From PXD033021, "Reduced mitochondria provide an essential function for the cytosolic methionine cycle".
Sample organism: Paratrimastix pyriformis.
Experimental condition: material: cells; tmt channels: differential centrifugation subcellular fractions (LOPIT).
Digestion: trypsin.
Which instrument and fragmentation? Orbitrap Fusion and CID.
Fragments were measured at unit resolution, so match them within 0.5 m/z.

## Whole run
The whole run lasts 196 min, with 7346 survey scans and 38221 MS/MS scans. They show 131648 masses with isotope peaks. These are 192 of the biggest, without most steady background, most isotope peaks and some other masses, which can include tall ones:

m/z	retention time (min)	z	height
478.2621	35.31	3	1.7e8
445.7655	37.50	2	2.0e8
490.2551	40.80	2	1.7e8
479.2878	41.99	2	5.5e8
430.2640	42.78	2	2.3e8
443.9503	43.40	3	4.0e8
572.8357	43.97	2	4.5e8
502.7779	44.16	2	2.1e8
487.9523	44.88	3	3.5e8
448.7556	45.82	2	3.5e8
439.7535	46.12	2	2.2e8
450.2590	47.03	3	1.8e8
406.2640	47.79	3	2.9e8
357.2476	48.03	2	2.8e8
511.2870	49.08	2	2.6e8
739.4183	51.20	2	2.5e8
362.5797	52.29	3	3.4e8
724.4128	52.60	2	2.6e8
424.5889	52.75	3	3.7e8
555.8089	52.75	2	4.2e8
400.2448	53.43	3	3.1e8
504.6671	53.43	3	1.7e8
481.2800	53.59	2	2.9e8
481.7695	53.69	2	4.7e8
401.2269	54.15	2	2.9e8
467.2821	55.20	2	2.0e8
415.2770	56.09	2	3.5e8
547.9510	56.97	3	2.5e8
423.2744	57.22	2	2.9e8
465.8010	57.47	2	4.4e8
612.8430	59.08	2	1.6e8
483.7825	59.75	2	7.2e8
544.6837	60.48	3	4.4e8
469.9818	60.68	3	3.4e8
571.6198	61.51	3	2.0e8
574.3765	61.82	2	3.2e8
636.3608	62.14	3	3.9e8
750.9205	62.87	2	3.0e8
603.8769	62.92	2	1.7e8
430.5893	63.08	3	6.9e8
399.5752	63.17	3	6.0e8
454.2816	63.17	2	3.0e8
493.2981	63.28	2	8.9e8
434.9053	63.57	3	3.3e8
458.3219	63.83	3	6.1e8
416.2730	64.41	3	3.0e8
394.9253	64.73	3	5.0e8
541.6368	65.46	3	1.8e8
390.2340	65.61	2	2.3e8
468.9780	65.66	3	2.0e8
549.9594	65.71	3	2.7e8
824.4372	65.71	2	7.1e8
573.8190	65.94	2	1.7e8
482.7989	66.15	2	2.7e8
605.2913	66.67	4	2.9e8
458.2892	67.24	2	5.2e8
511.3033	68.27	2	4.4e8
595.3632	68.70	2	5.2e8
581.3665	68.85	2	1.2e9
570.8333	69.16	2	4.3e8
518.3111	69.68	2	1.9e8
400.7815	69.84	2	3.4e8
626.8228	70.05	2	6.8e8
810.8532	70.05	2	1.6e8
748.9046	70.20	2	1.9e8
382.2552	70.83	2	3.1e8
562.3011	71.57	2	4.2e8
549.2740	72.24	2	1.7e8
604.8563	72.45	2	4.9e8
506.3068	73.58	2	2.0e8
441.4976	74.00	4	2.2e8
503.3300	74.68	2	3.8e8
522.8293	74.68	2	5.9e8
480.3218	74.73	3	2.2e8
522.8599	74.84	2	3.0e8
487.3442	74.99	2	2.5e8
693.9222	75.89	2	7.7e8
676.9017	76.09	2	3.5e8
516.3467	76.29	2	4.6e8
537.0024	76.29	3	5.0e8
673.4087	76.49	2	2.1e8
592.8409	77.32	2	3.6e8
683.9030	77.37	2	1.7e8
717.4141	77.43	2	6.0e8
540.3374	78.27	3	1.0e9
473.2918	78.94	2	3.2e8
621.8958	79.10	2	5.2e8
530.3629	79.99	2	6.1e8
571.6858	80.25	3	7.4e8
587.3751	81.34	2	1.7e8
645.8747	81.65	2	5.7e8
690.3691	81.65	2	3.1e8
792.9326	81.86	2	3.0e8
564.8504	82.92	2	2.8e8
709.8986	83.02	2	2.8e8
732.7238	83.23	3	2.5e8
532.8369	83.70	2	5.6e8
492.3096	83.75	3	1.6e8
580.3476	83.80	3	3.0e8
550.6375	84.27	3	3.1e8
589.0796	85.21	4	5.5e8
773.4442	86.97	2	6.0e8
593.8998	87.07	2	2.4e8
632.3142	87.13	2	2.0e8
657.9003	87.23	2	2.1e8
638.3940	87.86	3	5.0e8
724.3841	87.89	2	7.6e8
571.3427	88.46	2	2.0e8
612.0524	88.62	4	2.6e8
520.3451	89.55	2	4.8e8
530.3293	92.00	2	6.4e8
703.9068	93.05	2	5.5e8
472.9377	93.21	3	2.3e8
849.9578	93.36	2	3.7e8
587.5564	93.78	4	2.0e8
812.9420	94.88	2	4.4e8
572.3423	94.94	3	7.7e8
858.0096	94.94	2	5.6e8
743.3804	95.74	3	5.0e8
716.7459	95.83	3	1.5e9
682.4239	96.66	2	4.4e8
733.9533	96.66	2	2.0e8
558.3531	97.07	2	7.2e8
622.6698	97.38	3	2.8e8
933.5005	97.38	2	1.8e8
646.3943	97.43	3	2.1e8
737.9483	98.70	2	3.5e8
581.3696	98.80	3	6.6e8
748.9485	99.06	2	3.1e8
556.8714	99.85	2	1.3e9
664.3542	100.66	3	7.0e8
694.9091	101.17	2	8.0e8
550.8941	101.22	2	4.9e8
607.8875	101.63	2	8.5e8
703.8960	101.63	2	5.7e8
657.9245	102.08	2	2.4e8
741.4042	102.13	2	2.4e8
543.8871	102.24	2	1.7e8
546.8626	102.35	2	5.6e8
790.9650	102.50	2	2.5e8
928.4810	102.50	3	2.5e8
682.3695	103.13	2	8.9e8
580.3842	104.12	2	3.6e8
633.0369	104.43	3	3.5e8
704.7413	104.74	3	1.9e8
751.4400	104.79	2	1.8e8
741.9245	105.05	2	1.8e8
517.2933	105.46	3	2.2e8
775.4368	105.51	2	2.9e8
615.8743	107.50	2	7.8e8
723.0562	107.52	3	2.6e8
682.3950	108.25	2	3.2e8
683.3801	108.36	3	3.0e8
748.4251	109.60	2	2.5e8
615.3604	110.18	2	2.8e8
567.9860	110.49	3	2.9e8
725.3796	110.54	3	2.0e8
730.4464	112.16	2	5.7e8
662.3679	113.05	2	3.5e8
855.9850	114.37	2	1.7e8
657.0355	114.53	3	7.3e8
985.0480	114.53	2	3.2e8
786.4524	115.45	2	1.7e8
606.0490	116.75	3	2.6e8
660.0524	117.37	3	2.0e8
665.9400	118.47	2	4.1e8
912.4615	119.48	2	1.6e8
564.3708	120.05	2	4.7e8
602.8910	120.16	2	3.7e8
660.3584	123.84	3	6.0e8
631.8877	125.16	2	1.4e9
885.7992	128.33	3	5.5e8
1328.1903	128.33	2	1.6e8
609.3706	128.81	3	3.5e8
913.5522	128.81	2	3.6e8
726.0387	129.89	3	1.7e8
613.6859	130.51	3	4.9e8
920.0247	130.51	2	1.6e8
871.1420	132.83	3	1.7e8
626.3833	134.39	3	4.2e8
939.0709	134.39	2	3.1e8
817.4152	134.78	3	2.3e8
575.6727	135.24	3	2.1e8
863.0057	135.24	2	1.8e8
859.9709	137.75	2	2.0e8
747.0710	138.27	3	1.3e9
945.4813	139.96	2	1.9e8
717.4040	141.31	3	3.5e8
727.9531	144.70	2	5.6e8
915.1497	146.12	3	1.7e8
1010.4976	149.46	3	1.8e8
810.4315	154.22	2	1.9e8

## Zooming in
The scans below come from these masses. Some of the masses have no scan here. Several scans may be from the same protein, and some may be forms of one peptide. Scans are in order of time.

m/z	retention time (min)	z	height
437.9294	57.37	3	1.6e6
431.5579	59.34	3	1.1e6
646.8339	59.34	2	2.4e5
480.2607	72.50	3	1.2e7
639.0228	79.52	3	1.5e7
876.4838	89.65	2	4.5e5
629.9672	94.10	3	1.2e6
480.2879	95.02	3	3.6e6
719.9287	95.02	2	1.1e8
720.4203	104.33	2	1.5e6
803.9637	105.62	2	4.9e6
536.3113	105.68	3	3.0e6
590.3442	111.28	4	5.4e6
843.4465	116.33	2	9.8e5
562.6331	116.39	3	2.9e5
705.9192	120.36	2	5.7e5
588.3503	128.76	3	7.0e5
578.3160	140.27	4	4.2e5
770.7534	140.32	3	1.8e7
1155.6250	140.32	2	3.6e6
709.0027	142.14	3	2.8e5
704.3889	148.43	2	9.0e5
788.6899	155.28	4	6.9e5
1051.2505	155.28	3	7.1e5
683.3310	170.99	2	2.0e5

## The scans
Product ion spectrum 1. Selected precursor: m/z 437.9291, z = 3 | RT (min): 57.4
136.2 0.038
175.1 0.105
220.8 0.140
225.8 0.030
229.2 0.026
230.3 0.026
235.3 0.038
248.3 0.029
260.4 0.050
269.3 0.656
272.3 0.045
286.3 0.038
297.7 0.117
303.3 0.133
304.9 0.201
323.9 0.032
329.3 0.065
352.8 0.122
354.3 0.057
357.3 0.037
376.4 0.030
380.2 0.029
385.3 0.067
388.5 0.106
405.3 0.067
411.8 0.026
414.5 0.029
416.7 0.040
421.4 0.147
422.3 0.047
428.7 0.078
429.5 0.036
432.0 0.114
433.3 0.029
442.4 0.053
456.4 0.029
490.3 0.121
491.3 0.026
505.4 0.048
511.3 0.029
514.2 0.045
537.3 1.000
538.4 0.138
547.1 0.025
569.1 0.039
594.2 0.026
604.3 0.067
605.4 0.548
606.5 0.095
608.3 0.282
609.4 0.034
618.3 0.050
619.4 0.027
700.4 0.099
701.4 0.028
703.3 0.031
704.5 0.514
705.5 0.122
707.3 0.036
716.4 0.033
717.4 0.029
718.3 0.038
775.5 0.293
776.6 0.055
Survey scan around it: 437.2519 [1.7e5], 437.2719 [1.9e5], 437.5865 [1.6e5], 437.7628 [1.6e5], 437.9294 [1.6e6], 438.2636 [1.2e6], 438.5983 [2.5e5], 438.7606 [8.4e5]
Rank 1: [+229.1629]-VLYVAPHQR, 0.99
From: Polyadenylate-binding protein (PAPYR_3454, A0ABQ8UML7)
Annotation: {"175.1": "y1", "220.8": "y3^2+", "537.3": "y4", "269.3": "y4^2+", "608.3": "y5", "304.9": "y5^2+", "354.3": "y6^2+", "329.3": "b1", "442.4": "b2", "605.4": "b3", "704.5": "b4", "352.8": "b4^2+", "775.5": "b5", "388.5": "b5^2+", "505.4": "b7^2+", "303.3": "y2 or b3^2+", "432.0": "precursor-H2O^3+", "538.4": "y4 13C", "606.5": "b3 13C", "609.4": "y5 13C", "705.5": "b4 13C", "776.6": "b5 13C"}

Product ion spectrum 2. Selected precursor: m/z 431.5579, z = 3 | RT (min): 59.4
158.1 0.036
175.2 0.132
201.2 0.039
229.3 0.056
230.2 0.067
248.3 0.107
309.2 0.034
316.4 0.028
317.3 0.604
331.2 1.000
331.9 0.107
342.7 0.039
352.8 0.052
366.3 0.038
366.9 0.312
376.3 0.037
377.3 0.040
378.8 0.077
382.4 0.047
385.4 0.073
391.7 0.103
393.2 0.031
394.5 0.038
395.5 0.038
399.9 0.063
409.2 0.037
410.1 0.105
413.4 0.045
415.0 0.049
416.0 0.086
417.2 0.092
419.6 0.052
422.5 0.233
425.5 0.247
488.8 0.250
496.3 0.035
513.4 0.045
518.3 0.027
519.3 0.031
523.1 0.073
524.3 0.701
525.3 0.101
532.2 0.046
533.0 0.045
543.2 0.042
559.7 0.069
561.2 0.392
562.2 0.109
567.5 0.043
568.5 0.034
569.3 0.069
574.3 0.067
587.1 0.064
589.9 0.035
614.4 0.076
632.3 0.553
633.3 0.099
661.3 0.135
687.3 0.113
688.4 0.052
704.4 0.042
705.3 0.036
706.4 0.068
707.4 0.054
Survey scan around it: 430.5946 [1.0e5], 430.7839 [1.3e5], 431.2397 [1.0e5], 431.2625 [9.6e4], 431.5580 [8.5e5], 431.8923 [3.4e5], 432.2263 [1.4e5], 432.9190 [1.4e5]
Rank 1: [+229.1629]-FFHAEDAAR, 0.99
From: Polyadenylate-binding protein (PAPYR_3454, A0ABQ8UML7)
Annotation: {"175.2": "y1", "317.3": "y3", "561.2": "y5", "632.3": "y6", "377.3": "b1", "661.3": "b3", "331.2": "b3^2+", "366.9": "b4^2+", "488.8": "b6^2+", "158.1": "y1-NH3", "496.3": "a2", "524.3": "b2 or b7^2+", "425.5": "precursor-H2O^3+", "562.2": "y5 13C", "633.3": "y6 13C"}

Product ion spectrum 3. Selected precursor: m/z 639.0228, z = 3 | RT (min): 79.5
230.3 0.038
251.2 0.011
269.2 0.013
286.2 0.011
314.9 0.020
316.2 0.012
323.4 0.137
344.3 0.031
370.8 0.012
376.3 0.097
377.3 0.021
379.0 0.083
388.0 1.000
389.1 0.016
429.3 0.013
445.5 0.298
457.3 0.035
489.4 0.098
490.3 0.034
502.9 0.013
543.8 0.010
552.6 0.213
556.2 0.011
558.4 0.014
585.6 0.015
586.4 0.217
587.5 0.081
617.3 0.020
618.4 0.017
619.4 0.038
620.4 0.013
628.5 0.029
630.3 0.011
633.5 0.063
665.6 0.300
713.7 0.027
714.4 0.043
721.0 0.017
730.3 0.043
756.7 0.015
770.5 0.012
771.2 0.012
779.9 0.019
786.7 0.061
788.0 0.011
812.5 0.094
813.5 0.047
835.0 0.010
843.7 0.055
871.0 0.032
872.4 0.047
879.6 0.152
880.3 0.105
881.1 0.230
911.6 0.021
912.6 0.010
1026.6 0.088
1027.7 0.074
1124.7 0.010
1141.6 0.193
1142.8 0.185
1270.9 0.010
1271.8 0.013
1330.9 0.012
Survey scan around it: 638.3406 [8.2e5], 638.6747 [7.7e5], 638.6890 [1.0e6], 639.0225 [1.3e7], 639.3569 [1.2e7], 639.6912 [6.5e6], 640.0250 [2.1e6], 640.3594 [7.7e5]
Rank 1: [+229.1629]-NLEPEVDDERLK[+229.1629], 0.99
From: Polyadenylate-binding protein (PAPYR_3454, A0ABQ8UML7)
Annotation: {"376.3": "y1", "489.4": "y2", "323.4": "y3^2+", "388.0": "y4^2+", "445.5": "y5^2+", "552.6": "y7^2+", "665.6": "y9^2+", "730.3": "y10^2+", "786.7": "y11^2+", "344.3": "b1", "457.3": "b2", "586.4": "b3", "812.5": "b5", "911.6": "b6", "1026.6": "b7", "1141.6": "b8", "628.5": "y3-NH3", "377.3": "y1 13C", "490.3": "y2 13C", "587.5": "b3 13C", "813.5": "b5 13C", "912.6": "b6 13C"}

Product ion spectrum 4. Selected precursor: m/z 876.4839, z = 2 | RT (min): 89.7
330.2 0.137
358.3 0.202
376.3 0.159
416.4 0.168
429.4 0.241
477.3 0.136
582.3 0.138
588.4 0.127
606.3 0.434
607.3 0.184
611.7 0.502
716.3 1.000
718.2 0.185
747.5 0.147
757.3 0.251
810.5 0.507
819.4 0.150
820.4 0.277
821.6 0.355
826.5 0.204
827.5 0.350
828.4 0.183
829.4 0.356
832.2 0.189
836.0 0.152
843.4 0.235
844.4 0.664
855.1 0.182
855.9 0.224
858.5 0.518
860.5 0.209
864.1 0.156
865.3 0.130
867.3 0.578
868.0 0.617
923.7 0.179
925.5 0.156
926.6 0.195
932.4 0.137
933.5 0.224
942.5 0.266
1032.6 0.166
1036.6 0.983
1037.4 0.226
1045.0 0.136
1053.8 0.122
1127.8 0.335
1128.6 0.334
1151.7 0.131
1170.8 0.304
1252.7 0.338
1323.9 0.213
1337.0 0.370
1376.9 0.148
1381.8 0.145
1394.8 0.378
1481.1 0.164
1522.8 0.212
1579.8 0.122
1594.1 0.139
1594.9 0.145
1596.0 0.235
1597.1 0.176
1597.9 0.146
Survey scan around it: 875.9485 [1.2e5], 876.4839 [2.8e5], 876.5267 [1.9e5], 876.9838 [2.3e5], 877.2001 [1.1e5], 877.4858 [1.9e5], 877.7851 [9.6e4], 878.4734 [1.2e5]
Rank 1: [+229.1629]-QAATDLLGGNPNVPR, 0.99
From: Conserved oligomeric Golgi complex subunit 8 (PAPYR_9072, A0ABQ8U977)
Annotation: {"582.3": "y5", "810.5": "y8", "923.7": "y9", "1036.6": "y10", "1151.7": "y11", "1252.7": "y12", "1323.9": "y13", "1394.8": "y14", "358.3": "b1", "429.4": "b2", "716.3": "b5", "829.4": "b6", "942.5": "b7", "1170.8": "b10", "1381.8": "b12", "925.5": "b7-NH3", "330.2": "a1", "867.3": "precursor-H2O^2+", "1037.4": "y10 13C"}

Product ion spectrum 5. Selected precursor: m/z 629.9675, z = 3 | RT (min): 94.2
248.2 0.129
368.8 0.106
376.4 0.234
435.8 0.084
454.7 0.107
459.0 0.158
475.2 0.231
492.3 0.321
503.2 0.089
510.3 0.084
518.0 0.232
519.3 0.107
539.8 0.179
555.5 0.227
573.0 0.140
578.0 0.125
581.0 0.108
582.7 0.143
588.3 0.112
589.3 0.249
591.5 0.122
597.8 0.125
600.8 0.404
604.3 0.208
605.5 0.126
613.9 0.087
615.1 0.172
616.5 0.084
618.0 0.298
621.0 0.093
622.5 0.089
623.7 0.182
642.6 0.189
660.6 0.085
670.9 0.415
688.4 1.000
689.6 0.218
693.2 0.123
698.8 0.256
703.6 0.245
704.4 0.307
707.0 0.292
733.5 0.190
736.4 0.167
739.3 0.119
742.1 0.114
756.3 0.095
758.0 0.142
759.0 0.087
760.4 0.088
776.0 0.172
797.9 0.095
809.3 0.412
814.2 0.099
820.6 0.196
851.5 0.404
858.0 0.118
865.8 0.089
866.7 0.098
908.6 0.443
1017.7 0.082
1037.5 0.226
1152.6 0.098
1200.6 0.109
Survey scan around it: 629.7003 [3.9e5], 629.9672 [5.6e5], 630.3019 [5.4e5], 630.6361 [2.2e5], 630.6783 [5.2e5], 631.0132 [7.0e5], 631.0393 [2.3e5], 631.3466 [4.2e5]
Rank 1: [+229.1629]-FDPVYEGDYNFHR, 0.99
From: 4-alpha-glucanotransferase (PAPYR_3605, A0ABQ8UQA7)
Annotation: {"736.4": "y5", "368.8": "y5^2+", "908.6": "y7", "454.7": "y7^2+", "1200.6": "y9", "600.8": "y9^2+", "698.8": "y11^2+", "756.3": "y12^2+", "492.3": "b2", "589.3": "b3", "688.4": "b4", "1152.6": "b8", "510.3": "b7-H2O^2+ or y8-H2O^2+", "519.3": "y8^2+ or b7^2+", "851.5": "b5 or y6", "1037.5": "y8 or b7", "689.6": "b4 13C"}

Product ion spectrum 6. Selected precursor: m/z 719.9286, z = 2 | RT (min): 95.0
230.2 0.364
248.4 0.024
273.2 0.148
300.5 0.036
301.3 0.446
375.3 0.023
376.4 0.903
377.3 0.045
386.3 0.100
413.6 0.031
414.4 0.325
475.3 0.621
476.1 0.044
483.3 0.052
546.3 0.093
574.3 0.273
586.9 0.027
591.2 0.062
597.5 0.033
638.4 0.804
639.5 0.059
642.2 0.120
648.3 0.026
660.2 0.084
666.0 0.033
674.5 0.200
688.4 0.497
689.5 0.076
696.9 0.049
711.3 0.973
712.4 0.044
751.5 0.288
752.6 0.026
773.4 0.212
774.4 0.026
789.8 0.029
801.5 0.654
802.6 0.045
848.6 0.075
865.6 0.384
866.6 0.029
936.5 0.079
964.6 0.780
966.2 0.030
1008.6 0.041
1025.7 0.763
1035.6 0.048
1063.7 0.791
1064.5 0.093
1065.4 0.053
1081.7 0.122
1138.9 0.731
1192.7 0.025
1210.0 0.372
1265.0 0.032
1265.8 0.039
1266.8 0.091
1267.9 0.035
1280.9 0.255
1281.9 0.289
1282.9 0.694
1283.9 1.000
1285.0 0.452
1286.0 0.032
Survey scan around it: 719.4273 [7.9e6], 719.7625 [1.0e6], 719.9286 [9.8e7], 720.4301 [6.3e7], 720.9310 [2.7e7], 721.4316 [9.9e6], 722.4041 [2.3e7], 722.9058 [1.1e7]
Rank 1: [+229.1629]-ALC[+57.0215]NLYVK[+229.1629], 0.99
From: Polyadenylate-binding protein (PAPYR_3454, A0ABQ8UML7)
Annotation: {"376.4": "y1", "475.3": "y2", "638.4": "y3", "751.5": "y4", "865.6": "y5", "1025.7": "y6", "1138.9": "y7", "301.3": "b1", "414.4": "b2", "574.3": "b3", "688.4": "b4", "801.5": "b5", "964.6": "b6", "1063.7": "b7", "848.6": "y5-NH3", "1008.6": "y6-NH3", "273.2": "a1", "386.3": "a2", "546.3": "a3", "936.5": "a6", "1035.6": "a7", "711.3": "precursor-H2O^2+", "377.3": "y1 13C", "476.1": "y2 13C", "639.5": "y3 13C", "689.5": "b4 13C", "752.6": "y4 13C", "802.6": "b5 13C", "866.6": "y5 13C", "1064.5": "b7 13C"}

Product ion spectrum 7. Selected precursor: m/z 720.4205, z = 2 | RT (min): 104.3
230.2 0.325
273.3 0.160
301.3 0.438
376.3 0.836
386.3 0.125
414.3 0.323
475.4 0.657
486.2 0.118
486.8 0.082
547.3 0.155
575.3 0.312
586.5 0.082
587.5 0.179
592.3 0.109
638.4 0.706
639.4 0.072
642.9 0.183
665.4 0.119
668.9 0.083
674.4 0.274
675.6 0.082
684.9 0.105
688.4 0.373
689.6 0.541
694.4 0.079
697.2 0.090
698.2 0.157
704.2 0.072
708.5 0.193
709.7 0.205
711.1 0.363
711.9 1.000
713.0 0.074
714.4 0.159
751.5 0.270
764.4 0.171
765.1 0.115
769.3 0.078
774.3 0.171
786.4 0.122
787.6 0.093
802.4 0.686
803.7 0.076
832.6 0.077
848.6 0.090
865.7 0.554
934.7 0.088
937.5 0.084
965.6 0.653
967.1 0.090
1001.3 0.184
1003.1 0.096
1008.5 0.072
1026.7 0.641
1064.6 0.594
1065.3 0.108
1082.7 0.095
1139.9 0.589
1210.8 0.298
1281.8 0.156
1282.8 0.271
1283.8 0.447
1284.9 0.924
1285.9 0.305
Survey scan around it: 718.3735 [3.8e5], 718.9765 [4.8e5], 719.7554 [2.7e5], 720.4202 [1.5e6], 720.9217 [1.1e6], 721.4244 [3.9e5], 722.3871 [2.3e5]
Against scan 6, the neutral mass is about 0.98 Da heavier. Recurring here: that scan's b1, b2, y1, y2, y3 and y4.
Rank 1: [+229.1629]-ALC[+57.0215]N[+0.9840]LYVK[+229.1629], 0.98
From: Polyadenylate-binding protein (PAPYR_3454, A0ABQ8UML7)
Annotation: {"376.3": "y1", "475.4": "y2", "638.4": "y3", "751.5": "y4", "1026.7": "y6", "1139.9": "y7", "301.3": "b1", "414.3": "b2", "689.6": "b4", "802.4": "b5", "965.6": "b6", "1064.6": "b7", "1008.5": "y6-H2O", "273.3": "a1", "386.3": "a2", "711.1": "precursor-H2O^2+", "639.4": "y3 13C"}

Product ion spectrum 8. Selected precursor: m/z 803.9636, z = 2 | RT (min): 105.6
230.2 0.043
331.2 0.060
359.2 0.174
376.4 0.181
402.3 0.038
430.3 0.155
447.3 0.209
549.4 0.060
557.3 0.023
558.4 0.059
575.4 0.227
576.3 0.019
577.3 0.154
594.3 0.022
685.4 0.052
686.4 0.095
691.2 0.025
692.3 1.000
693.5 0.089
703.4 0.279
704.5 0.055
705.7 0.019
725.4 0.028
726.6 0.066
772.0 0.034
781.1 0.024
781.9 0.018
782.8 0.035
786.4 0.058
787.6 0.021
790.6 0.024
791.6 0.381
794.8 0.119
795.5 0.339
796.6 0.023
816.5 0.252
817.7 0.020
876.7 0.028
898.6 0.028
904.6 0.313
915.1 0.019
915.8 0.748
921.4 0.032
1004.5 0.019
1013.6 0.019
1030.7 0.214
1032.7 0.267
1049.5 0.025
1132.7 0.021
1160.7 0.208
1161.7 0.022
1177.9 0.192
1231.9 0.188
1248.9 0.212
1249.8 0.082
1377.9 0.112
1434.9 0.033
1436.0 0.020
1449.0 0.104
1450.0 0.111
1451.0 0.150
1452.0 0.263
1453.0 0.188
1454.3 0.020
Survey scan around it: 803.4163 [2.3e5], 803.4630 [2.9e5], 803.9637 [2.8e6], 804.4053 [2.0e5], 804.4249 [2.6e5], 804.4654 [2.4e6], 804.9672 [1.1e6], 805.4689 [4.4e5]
Rank 1: [+229.1629]-EAFDVLQQAK[+229.1629], 0.99
From: Polyadenylate-binding protein (PAPYR_3454, A0ABQ8UML7)
Annotation: {"376.4": "y1", "447.3": "y2", "575.4": "y3", "703.4": "y4", "816.5": "y5", "915.8": "y6", "1030.7": "y7", "1177.9": "y8", "1248.9": "y9", "359.2": "b1", "430.3": "b2", "577.3": "b3", "692.3": "b4", "791.6": "b5", "904.6": "b6", "1032.7": "b7", "1160.7": "b8", "1231.9": "b9", "557.3": "y3-H2O", "558.4": "y3-NH3", "685.4": "y4-H2O", "686.4": "y4-NH3", "898.6": "y6-NH3", "331.2": "a1", "402.3": "a2", "549.4": "a3", "876.7": "a6", "1132.7": "a8", "794.8": "precursor-H2O^2+", "576.3": "y3 13C", "693.5": "b4 13C", "704.5": "y4 13C", "817.7": "y5 13C", "1161.7": "b8 13C", "1249.8": "y9 13C"}

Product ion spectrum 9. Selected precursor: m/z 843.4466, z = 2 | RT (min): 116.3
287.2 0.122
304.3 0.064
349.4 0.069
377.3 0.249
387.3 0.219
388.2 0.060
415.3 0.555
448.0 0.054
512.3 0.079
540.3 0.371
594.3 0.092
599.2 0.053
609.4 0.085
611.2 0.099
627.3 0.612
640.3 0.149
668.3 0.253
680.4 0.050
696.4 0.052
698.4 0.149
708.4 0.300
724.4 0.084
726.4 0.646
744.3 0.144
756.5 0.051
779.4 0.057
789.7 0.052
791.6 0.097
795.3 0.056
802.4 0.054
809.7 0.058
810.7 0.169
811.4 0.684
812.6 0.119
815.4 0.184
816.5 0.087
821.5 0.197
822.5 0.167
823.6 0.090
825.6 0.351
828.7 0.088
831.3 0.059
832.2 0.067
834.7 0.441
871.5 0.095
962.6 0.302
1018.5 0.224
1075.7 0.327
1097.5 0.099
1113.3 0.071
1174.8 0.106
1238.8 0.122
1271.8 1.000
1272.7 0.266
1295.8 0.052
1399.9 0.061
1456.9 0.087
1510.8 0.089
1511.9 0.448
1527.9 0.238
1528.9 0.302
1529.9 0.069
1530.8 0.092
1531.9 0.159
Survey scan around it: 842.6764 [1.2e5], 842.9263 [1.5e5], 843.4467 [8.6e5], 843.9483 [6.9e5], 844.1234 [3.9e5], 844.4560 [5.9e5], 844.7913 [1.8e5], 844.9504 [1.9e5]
Rank 1: [+229.1629]-GQPGVFFIYGTDR, 0.99
From: Uncharacterized protein (PAPYR_7725, A0ABQ8UC97)
Annotation: {"611.2": "y5", "724.4": "y6", "871.5": "y7", "1018.5": "y8", "1174.8": "y10", "1271.8": "y11", "1399.9": "y12", "287.2": "b1", "415.3": "b2", "512.3": "b3", "668.3": "b5", "815.4": "b6", "962.6": "b7", "1075.7": "b8", "1238.8": "b9", "1295.8": "b10", "1511.9": "b12", "594.3": "y5-NH3", "387.3": "a2", "834.7": "precursor-H2O^2+", "816.5": "b6 13C", "1272.7": "y11 13C"}

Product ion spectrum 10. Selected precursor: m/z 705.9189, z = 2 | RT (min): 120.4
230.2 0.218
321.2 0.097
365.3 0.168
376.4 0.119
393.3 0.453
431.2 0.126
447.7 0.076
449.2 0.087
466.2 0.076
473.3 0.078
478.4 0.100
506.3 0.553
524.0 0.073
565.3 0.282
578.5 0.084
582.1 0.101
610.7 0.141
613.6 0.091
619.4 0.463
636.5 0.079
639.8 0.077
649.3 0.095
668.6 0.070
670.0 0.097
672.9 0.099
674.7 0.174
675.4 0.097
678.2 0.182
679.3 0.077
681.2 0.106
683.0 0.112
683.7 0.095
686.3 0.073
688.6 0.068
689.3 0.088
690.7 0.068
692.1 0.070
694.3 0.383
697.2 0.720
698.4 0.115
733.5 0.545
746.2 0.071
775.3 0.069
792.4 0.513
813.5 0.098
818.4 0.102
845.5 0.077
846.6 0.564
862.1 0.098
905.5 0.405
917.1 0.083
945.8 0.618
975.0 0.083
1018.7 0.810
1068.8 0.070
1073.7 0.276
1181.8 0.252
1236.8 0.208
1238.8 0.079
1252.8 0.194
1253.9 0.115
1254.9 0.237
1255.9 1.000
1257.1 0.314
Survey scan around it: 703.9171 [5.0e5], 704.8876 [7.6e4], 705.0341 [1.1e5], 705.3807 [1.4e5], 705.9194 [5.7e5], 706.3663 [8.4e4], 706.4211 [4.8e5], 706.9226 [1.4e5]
Rank 1: [+229.1629]-YLLNIVQYR, 0.99
From: 4-alpha-glucanotransferase (PAPYR_3605, A0ABQ8UQA7)
Annotation: {"466.2": "y3", "565.3": "y4", "792.4": "y6", "905.5": "y7", "1018.7": "y8", "393.3": "b1", "506.3": "b2", "619.4": "b3", "733.5": "b4", "846.6": "b5", "945.8": "b6", "1073.7": "b7", "1236.8": "b8", "321.2": "y2-NH3", "449.2": "y3-NH3", "775.3": "y6-NH3", "365.3": "a1", "478.4": "a2", "697.2": "precursor-H2O^2+"}

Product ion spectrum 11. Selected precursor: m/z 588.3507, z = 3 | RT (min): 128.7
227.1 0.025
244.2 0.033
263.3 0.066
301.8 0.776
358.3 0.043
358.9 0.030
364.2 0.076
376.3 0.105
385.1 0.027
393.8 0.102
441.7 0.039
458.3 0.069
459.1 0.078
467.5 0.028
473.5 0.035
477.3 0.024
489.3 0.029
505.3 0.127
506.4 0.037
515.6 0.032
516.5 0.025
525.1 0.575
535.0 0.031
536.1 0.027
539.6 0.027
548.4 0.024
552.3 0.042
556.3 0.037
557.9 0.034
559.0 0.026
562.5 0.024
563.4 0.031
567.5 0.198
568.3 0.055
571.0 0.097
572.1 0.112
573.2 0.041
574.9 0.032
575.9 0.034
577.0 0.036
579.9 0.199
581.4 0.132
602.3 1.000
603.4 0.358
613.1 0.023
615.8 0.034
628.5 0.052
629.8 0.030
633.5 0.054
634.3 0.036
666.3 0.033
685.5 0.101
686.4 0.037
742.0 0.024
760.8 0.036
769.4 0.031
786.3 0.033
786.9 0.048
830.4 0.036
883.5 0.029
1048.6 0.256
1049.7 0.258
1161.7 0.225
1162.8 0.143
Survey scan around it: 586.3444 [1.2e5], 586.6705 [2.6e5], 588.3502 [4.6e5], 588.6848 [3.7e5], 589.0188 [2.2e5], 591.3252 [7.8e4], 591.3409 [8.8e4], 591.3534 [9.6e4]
Rank 1: [+229.1629]-TQLLTFDIPEK[+229.1629], 0.99
From: Polyadenylate-binding protein (PAPYR_3454, A0ABQ8UML7)
Annotation: {"376.3": "y1", "505.3": "y2", "602.3": "y3", "301.8": "y3^2+", "830.4": "y5", "489.3": "y6^2+", "685.5": "b4", "393.8": "b5^2+", "467.5": "b6^2+", "1048.6": "b7", "525.1": "b7^2+", "1161.7": "b8", "581.4": "b8^2+", "572.1": "b3 or b8-H2O^2+", "506.4": "y2 13C", "603.4": "y3 13C", "686.4": "b4 13C", "1162.8": "b8 13C"}

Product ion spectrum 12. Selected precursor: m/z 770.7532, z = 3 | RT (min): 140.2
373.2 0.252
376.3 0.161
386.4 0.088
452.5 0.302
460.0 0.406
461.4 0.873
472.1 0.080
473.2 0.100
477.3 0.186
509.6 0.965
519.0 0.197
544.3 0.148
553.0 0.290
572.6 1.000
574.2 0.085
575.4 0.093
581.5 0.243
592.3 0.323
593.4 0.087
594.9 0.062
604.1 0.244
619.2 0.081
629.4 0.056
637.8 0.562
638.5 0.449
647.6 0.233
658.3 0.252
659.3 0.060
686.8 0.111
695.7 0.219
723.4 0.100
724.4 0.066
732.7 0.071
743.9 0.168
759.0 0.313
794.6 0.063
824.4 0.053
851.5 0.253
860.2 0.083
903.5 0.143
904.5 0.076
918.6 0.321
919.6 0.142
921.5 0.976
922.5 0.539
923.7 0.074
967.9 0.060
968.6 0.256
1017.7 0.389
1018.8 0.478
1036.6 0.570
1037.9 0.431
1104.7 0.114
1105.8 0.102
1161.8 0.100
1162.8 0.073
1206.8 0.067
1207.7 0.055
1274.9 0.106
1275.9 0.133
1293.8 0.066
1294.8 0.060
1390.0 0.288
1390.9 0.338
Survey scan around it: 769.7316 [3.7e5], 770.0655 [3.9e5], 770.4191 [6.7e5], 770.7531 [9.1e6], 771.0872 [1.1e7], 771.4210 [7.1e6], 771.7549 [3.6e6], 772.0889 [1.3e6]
Rank 1: [+229.1629]-SGVANLFVSGLDPTMDTK[+229.1629], 0.99
From: Polyadenylate-binding protein (PAPYR_3454, A0ABQ8UML7)
Annotation: {"376.3": "y1", "477.3": "y2", "592.3": "y3", "723.4": "y4", "824.4": "y5", "921.5": "y6", "461.4": "y6^2+", "1036.6": "y7", "519.0": "y7^2+", "1206.8": "y9", "604.1": "y9^2+", "1293.8": "y10", "647.6": "y10^2+", "473.2": "b3", "658.3": "b5", "386.4": "b6^2+", "918.6": "b7", "460.0": "b7^2+", "1017.7": "b8", "1104.7": "b9", "553.0": "b9^2+", "1161.8": "b10", "581.5": "b10^2+", "1274.9": "b11", "637.8": "b11^2+", "1390.0": "b12", "695.7": "b12^2+", "743.9": "b13^2+", "794.6": "b14^2+", "860.2": "b15^2+", "967.9": "b17^2+", "903.5": "y6-H2O", "594.9": "y9-H2O^2+", "572.6": "b10-H2O^2+", "575.4": "y3-NH3 or y8^2+", "593.4": "y3 13C", "659.3": "b5 13C", "922.5": "y6 13C", "1162.8": "b10 13C", "1207.7": "y9 13C", "1294.8": "y10 13C"}

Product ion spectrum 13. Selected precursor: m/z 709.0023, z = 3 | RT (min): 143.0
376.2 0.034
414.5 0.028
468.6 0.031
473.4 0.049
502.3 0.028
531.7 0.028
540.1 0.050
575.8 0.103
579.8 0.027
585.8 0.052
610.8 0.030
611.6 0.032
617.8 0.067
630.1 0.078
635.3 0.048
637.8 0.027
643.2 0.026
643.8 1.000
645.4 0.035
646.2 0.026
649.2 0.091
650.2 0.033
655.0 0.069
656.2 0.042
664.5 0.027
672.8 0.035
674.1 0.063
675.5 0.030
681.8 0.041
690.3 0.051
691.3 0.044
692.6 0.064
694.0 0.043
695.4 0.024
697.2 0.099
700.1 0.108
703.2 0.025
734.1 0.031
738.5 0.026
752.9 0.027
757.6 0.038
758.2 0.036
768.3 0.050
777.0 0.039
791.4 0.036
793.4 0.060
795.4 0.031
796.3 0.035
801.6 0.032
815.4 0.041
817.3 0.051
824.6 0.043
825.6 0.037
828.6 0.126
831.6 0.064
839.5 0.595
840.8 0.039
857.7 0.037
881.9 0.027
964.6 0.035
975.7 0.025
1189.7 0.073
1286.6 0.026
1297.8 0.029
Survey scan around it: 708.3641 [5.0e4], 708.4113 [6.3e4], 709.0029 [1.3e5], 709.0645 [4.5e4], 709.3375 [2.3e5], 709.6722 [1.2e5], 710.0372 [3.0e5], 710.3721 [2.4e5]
Rank 1: [+229.1629]-FPMSFPPQFNYSM[+15.9949]MR, 0.50 / [+229.1629]-FPMSFPPQFNYSMM[+15.9949]R, 0.50
The peaks do not settle the modification site.
From: Polyadenylate-binding protein (PAPYR_3454, A0ABQ8UML7)
Annotation (first sequence): {"540.1": "y4", "964.6": "y7", "1189.7": "y9", "1286.6": "y10", "643.8": "y10^2+", "839.5": "b5"}

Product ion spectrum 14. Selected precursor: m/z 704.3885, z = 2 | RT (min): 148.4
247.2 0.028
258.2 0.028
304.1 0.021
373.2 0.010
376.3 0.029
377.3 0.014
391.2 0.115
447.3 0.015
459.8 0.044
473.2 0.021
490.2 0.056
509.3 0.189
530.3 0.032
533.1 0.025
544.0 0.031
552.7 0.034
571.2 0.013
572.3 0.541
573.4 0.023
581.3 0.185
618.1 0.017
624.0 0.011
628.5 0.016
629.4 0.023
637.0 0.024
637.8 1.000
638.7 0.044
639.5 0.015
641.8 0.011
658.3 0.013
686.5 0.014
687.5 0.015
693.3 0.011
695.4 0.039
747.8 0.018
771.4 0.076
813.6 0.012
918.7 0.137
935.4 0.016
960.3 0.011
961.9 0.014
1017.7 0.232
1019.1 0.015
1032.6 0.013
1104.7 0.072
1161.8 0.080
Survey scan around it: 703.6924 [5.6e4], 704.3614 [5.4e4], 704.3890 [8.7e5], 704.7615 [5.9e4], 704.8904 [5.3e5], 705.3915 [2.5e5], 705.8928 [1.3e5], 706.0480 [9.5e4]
Against scan 12, the neutral mass is about 902.48 Da lighter. The peaks in common include that scan's b3, b7, b8, b9 and b10. Moved by the same mass: that scan's y9 to 304.1 (y3 here), y10 to 391.2 (y4 here).
Rank 1: [+229.1629]-SGVANLFVSGLD, 0.99
From: Polyadenylate-binding protein (PAPYR_3454, A0ABQ8UML7)
Annotation: {"247.2": "y2", "304.1": "y3", "391.2": "y4", "490.2": "y5", "473.2": "b3", "771.4": "b6", "918.7": "b7", "1017.7": "b8", "1104.7": "b9", "1161.8": "b10", "695.4": "precursor-H2O^2+"}

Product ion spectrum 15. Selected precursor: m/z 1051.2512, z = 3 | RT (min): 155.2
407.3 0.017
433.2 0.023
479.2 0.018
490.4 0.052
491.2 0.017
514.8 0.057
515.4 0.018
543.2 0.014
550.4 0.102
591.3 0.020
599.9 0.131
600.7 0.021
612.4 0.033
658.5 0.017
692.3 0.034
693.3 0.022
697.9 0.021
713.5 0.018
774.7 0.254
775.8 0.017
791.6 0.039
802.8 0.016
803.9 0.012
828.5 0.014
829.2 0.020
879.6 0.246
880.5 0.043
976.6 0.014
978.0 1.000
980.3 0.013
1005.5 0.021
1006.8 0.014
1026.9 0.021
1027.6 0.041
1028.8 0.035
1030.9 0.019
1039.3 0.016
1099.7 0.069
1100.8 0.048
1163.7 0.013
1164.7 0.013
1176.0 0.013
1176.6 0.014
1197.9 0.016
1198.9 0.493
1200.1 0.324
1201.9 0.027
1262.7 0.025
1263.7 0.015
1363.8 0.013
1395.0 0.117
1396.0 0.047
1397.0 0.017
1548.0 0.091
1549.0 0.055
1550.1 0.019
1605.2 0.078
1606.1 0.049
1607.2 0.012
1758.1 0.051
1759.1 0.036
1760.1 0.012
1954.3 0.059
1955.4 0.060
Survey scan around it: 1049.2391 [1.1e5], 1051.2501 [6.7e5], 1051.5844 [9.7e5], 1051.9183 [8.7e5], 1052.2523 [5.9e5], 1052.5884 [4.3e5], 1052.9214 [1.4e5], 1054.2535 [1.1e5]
Rank 1: [+229.1629]-ILGVTDEAAVPVPIPGC[+57.0215]EVDVVTTGGK[+229.1629], 0.99
From: 4-alpha-glucanotransferase (PAPYR_3605, A0ABQ8UQA7)
Annotation: {"433.2": "y2", "490.4": "y3", "791.6": "y6", "1548.0": "y13", "1758.1": "y15", "879.6": "y15^2+", "1954.3": "y17", "978.0": "y17^2+", "612.4": "b4", "1099.7": "b9", "550.4": "b9^2+", "1198.9": "b10", "599.9": "b10^2+", "1395.0": "b12", "1605.2": "b14", "774.7": "y13^2+ or y6-NH3", "491.2": "y3 13C", "1100.8": "b9 13C", "1396.0": "b12 13C", "1549.0": "y13 13C", "1606.1": "b14 13C", "1955.4": "y17 13C"}

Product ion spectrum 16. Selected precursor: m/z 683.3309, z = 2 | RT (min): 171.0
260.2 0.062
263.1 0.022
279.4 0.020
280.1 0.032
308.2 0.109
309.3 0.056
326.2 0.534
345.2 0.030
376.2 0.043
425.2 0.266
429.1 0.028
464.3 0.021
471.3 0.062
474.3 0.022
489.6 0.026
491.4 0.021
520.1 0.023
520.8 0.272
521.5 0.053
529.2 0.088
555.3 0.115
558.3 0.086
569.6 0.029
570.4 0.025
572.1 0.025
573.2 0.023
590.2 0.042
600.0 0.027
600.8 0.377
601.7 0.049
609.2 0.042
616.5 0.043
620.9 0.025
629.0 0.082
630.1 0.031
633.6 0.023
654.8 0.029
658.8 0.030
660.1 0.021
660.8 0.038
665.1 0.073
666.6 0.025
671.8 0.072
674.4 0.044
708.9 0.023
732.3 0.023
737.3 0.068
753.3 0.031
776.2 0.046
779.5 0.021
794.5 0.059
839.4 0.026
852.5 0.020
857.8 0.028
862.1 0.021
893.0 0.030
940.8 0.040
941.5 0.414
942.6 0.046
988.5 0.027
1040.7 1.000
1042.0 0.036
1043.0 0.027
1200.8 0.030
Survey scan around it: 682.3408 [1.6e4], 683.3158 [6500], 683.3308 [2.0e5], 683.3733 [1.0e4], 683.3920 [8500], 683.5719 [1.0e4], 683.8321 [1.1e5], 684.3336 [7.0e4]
Rank 1: [+229.1629]-SLC[+57.0215]FGFVC[+57.0215]F, 0.99
From: Polyadenylate-binding protein (PAPYR_3454, A0ABQ8UML7)
Annotation: {"326.2": "y2", "425.2": "y3", "629.0": "y5", "590.2": "b3", "794.5": "b5", "941.5": "b6", "1040.7": "b7", "308.2": "y2-H2O", "630.1": "y5 13C", "942.6": "b6 13C"}

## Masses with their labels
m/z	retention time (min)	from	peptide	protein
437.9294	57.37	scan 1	[+229.1629]-VLYVAPHQR	Polyadenylate-binding protein (A0ABQ8UML7)
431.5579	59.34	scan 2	[+229.1629]-FFHAEDAAR	Polyadenylate-binding protein (A0ABQ8UML7)
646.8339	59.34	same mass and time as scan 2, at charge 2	[+229.1629]-FFHAEDAAR	Polyadenylate-binding protein (A0ABQ8UML7)
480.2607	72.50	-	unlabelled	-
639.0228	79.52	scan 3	[+229.1629]-NLEPEVDDERLK[+229.1629]	Polyadenylate-binding protein (A0ABQ8UML7)
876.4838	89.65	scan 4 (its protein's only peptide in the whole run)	[+229.1629]-QAATDLLGGNPNVPR	Conserved oligomeric Golgi complex subunit 8 (A0ABQ8U977) (rests on one peptide)
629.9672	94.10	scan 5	[+229.1629]-FDPVYEGDYNFHR	4-alpha-glucanotransferase (A0ABQ8UQA7)
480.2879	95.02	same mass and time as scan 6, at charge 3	[+229.1629]-ALC[+57.0215]NLYVK[+229.1629]	Polyadenylate-binding protein (A0ABQ8UML7)
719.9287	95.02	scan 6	[+229.1629]-ALC[+57.0215]NLYVK[+229.1629]	Polyadenylate-binding protein (A0ABQ8UML7)
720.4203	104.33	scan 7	[+229.1629]-ALC[+57.0215]N[+0.9840]LYVK[+229.1629]	Polyadenylate-binding protein (A0ABQ8UML7)
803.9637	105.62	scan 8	[+229.1629]-EAFDVLQQAK[+229.1629]	Polyadenylate-binding protein (A0ABQ8UML7)
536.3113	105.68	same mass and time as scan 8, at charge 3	[+229.1629]-EAFDVLQQAK[+229.1629]	Polyadenylate-binding protein (A0ABQ8UML7)
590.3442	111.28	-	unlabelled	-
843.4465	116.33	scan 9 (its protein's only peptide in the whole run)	[+229.1629]-GQPGVFFIYGTDR	Uncharacterized protein (A0ABQ8UC97) (rests on one peptide)
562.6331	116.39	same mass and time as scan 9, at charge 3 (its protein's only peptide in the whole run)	[+229.1629]-GQPGVFFIYGTDR	Uncharacterized protein (A0ABQ8UC97) (rests on one peptide)
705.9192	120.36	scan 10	[+229.1629]-YLLNIVQYR	4-alpha-glucanotransferase (A0ABQ8UQA7)
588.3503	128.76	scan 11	[+229.1629]-TQLLTFDIPEK[+229.1629]	Polyadenylate-binding protein (A0ABQ8UML7)
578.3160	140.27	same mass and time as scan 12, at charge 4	[+229.1629]-SGVANLFVSGLDPTMDTK[+229.1629]	Polyadenylate-binding protein (A0ABQ8UML7)
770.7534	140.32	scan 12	[+229.1629]-SGVANLFVSGLDPTMDTK[+229.1629]	Polyadenylate-binding protein (A0ABQ8UML7)
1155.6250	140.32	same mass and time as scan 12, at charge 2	[+229.1629]-SGVANLFVSGLDPTMDTK[+229.1629]	Polyadenylate-binding protein (A0ABQ8UML7)
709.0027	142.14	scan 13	[+229.1629]-FPMSFPPQFNYSM[+15.9949]MR (site uncertain)	Polyadenylate-binding protein (A0ABQ8UML7)
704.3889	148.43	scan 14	[+229.1629]-SGVANLFVSGLD	Polyadenylate-binding protein (A0ABQ8UML7)
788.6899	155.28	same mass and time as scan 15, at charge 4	[+229.1629]-ILGVTDEAAVPVPIPGC[+57.0215]EVDVVTTGGK[+229.1629]	4-alpha-glucanotransferase (A0ABQ8UQA7)
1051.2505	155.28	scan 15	[+229.1629]-ILGVTDEAAVPVPIPGC[+57.0215]EVDVVTTGGK[+229.1629]	4-alpha-glucanotransferase (A0ABQ8UQA7)
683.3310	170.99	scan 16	[+229.1629]-SLC[+57.0215]FGFVC[+57.0215]F	Polyadenylate-binding protein (A0ABQ8UML7)

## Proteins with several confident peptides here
- Scans 1, 2, 3, 6, 7, 8, 11, 12, 13, 14 and 16: 10 peptides of Polyadenylate-binding protein (PAPYR_3454, A0ABQ8UML7). These scans cover residues 15-25, 585-593, 622-639, 806-825, 847-855, 877-885, 915-929 and 1089-1098 of its 1102 residues.
- Scans 5, 10 and 15: 3 peptides of 4-alpha-glucanotransferase (PAPYR_3605, A0ABQ8UQA7). These scans cover residues 141-167, 519-531 and 1074-1082 of its 1404 residues.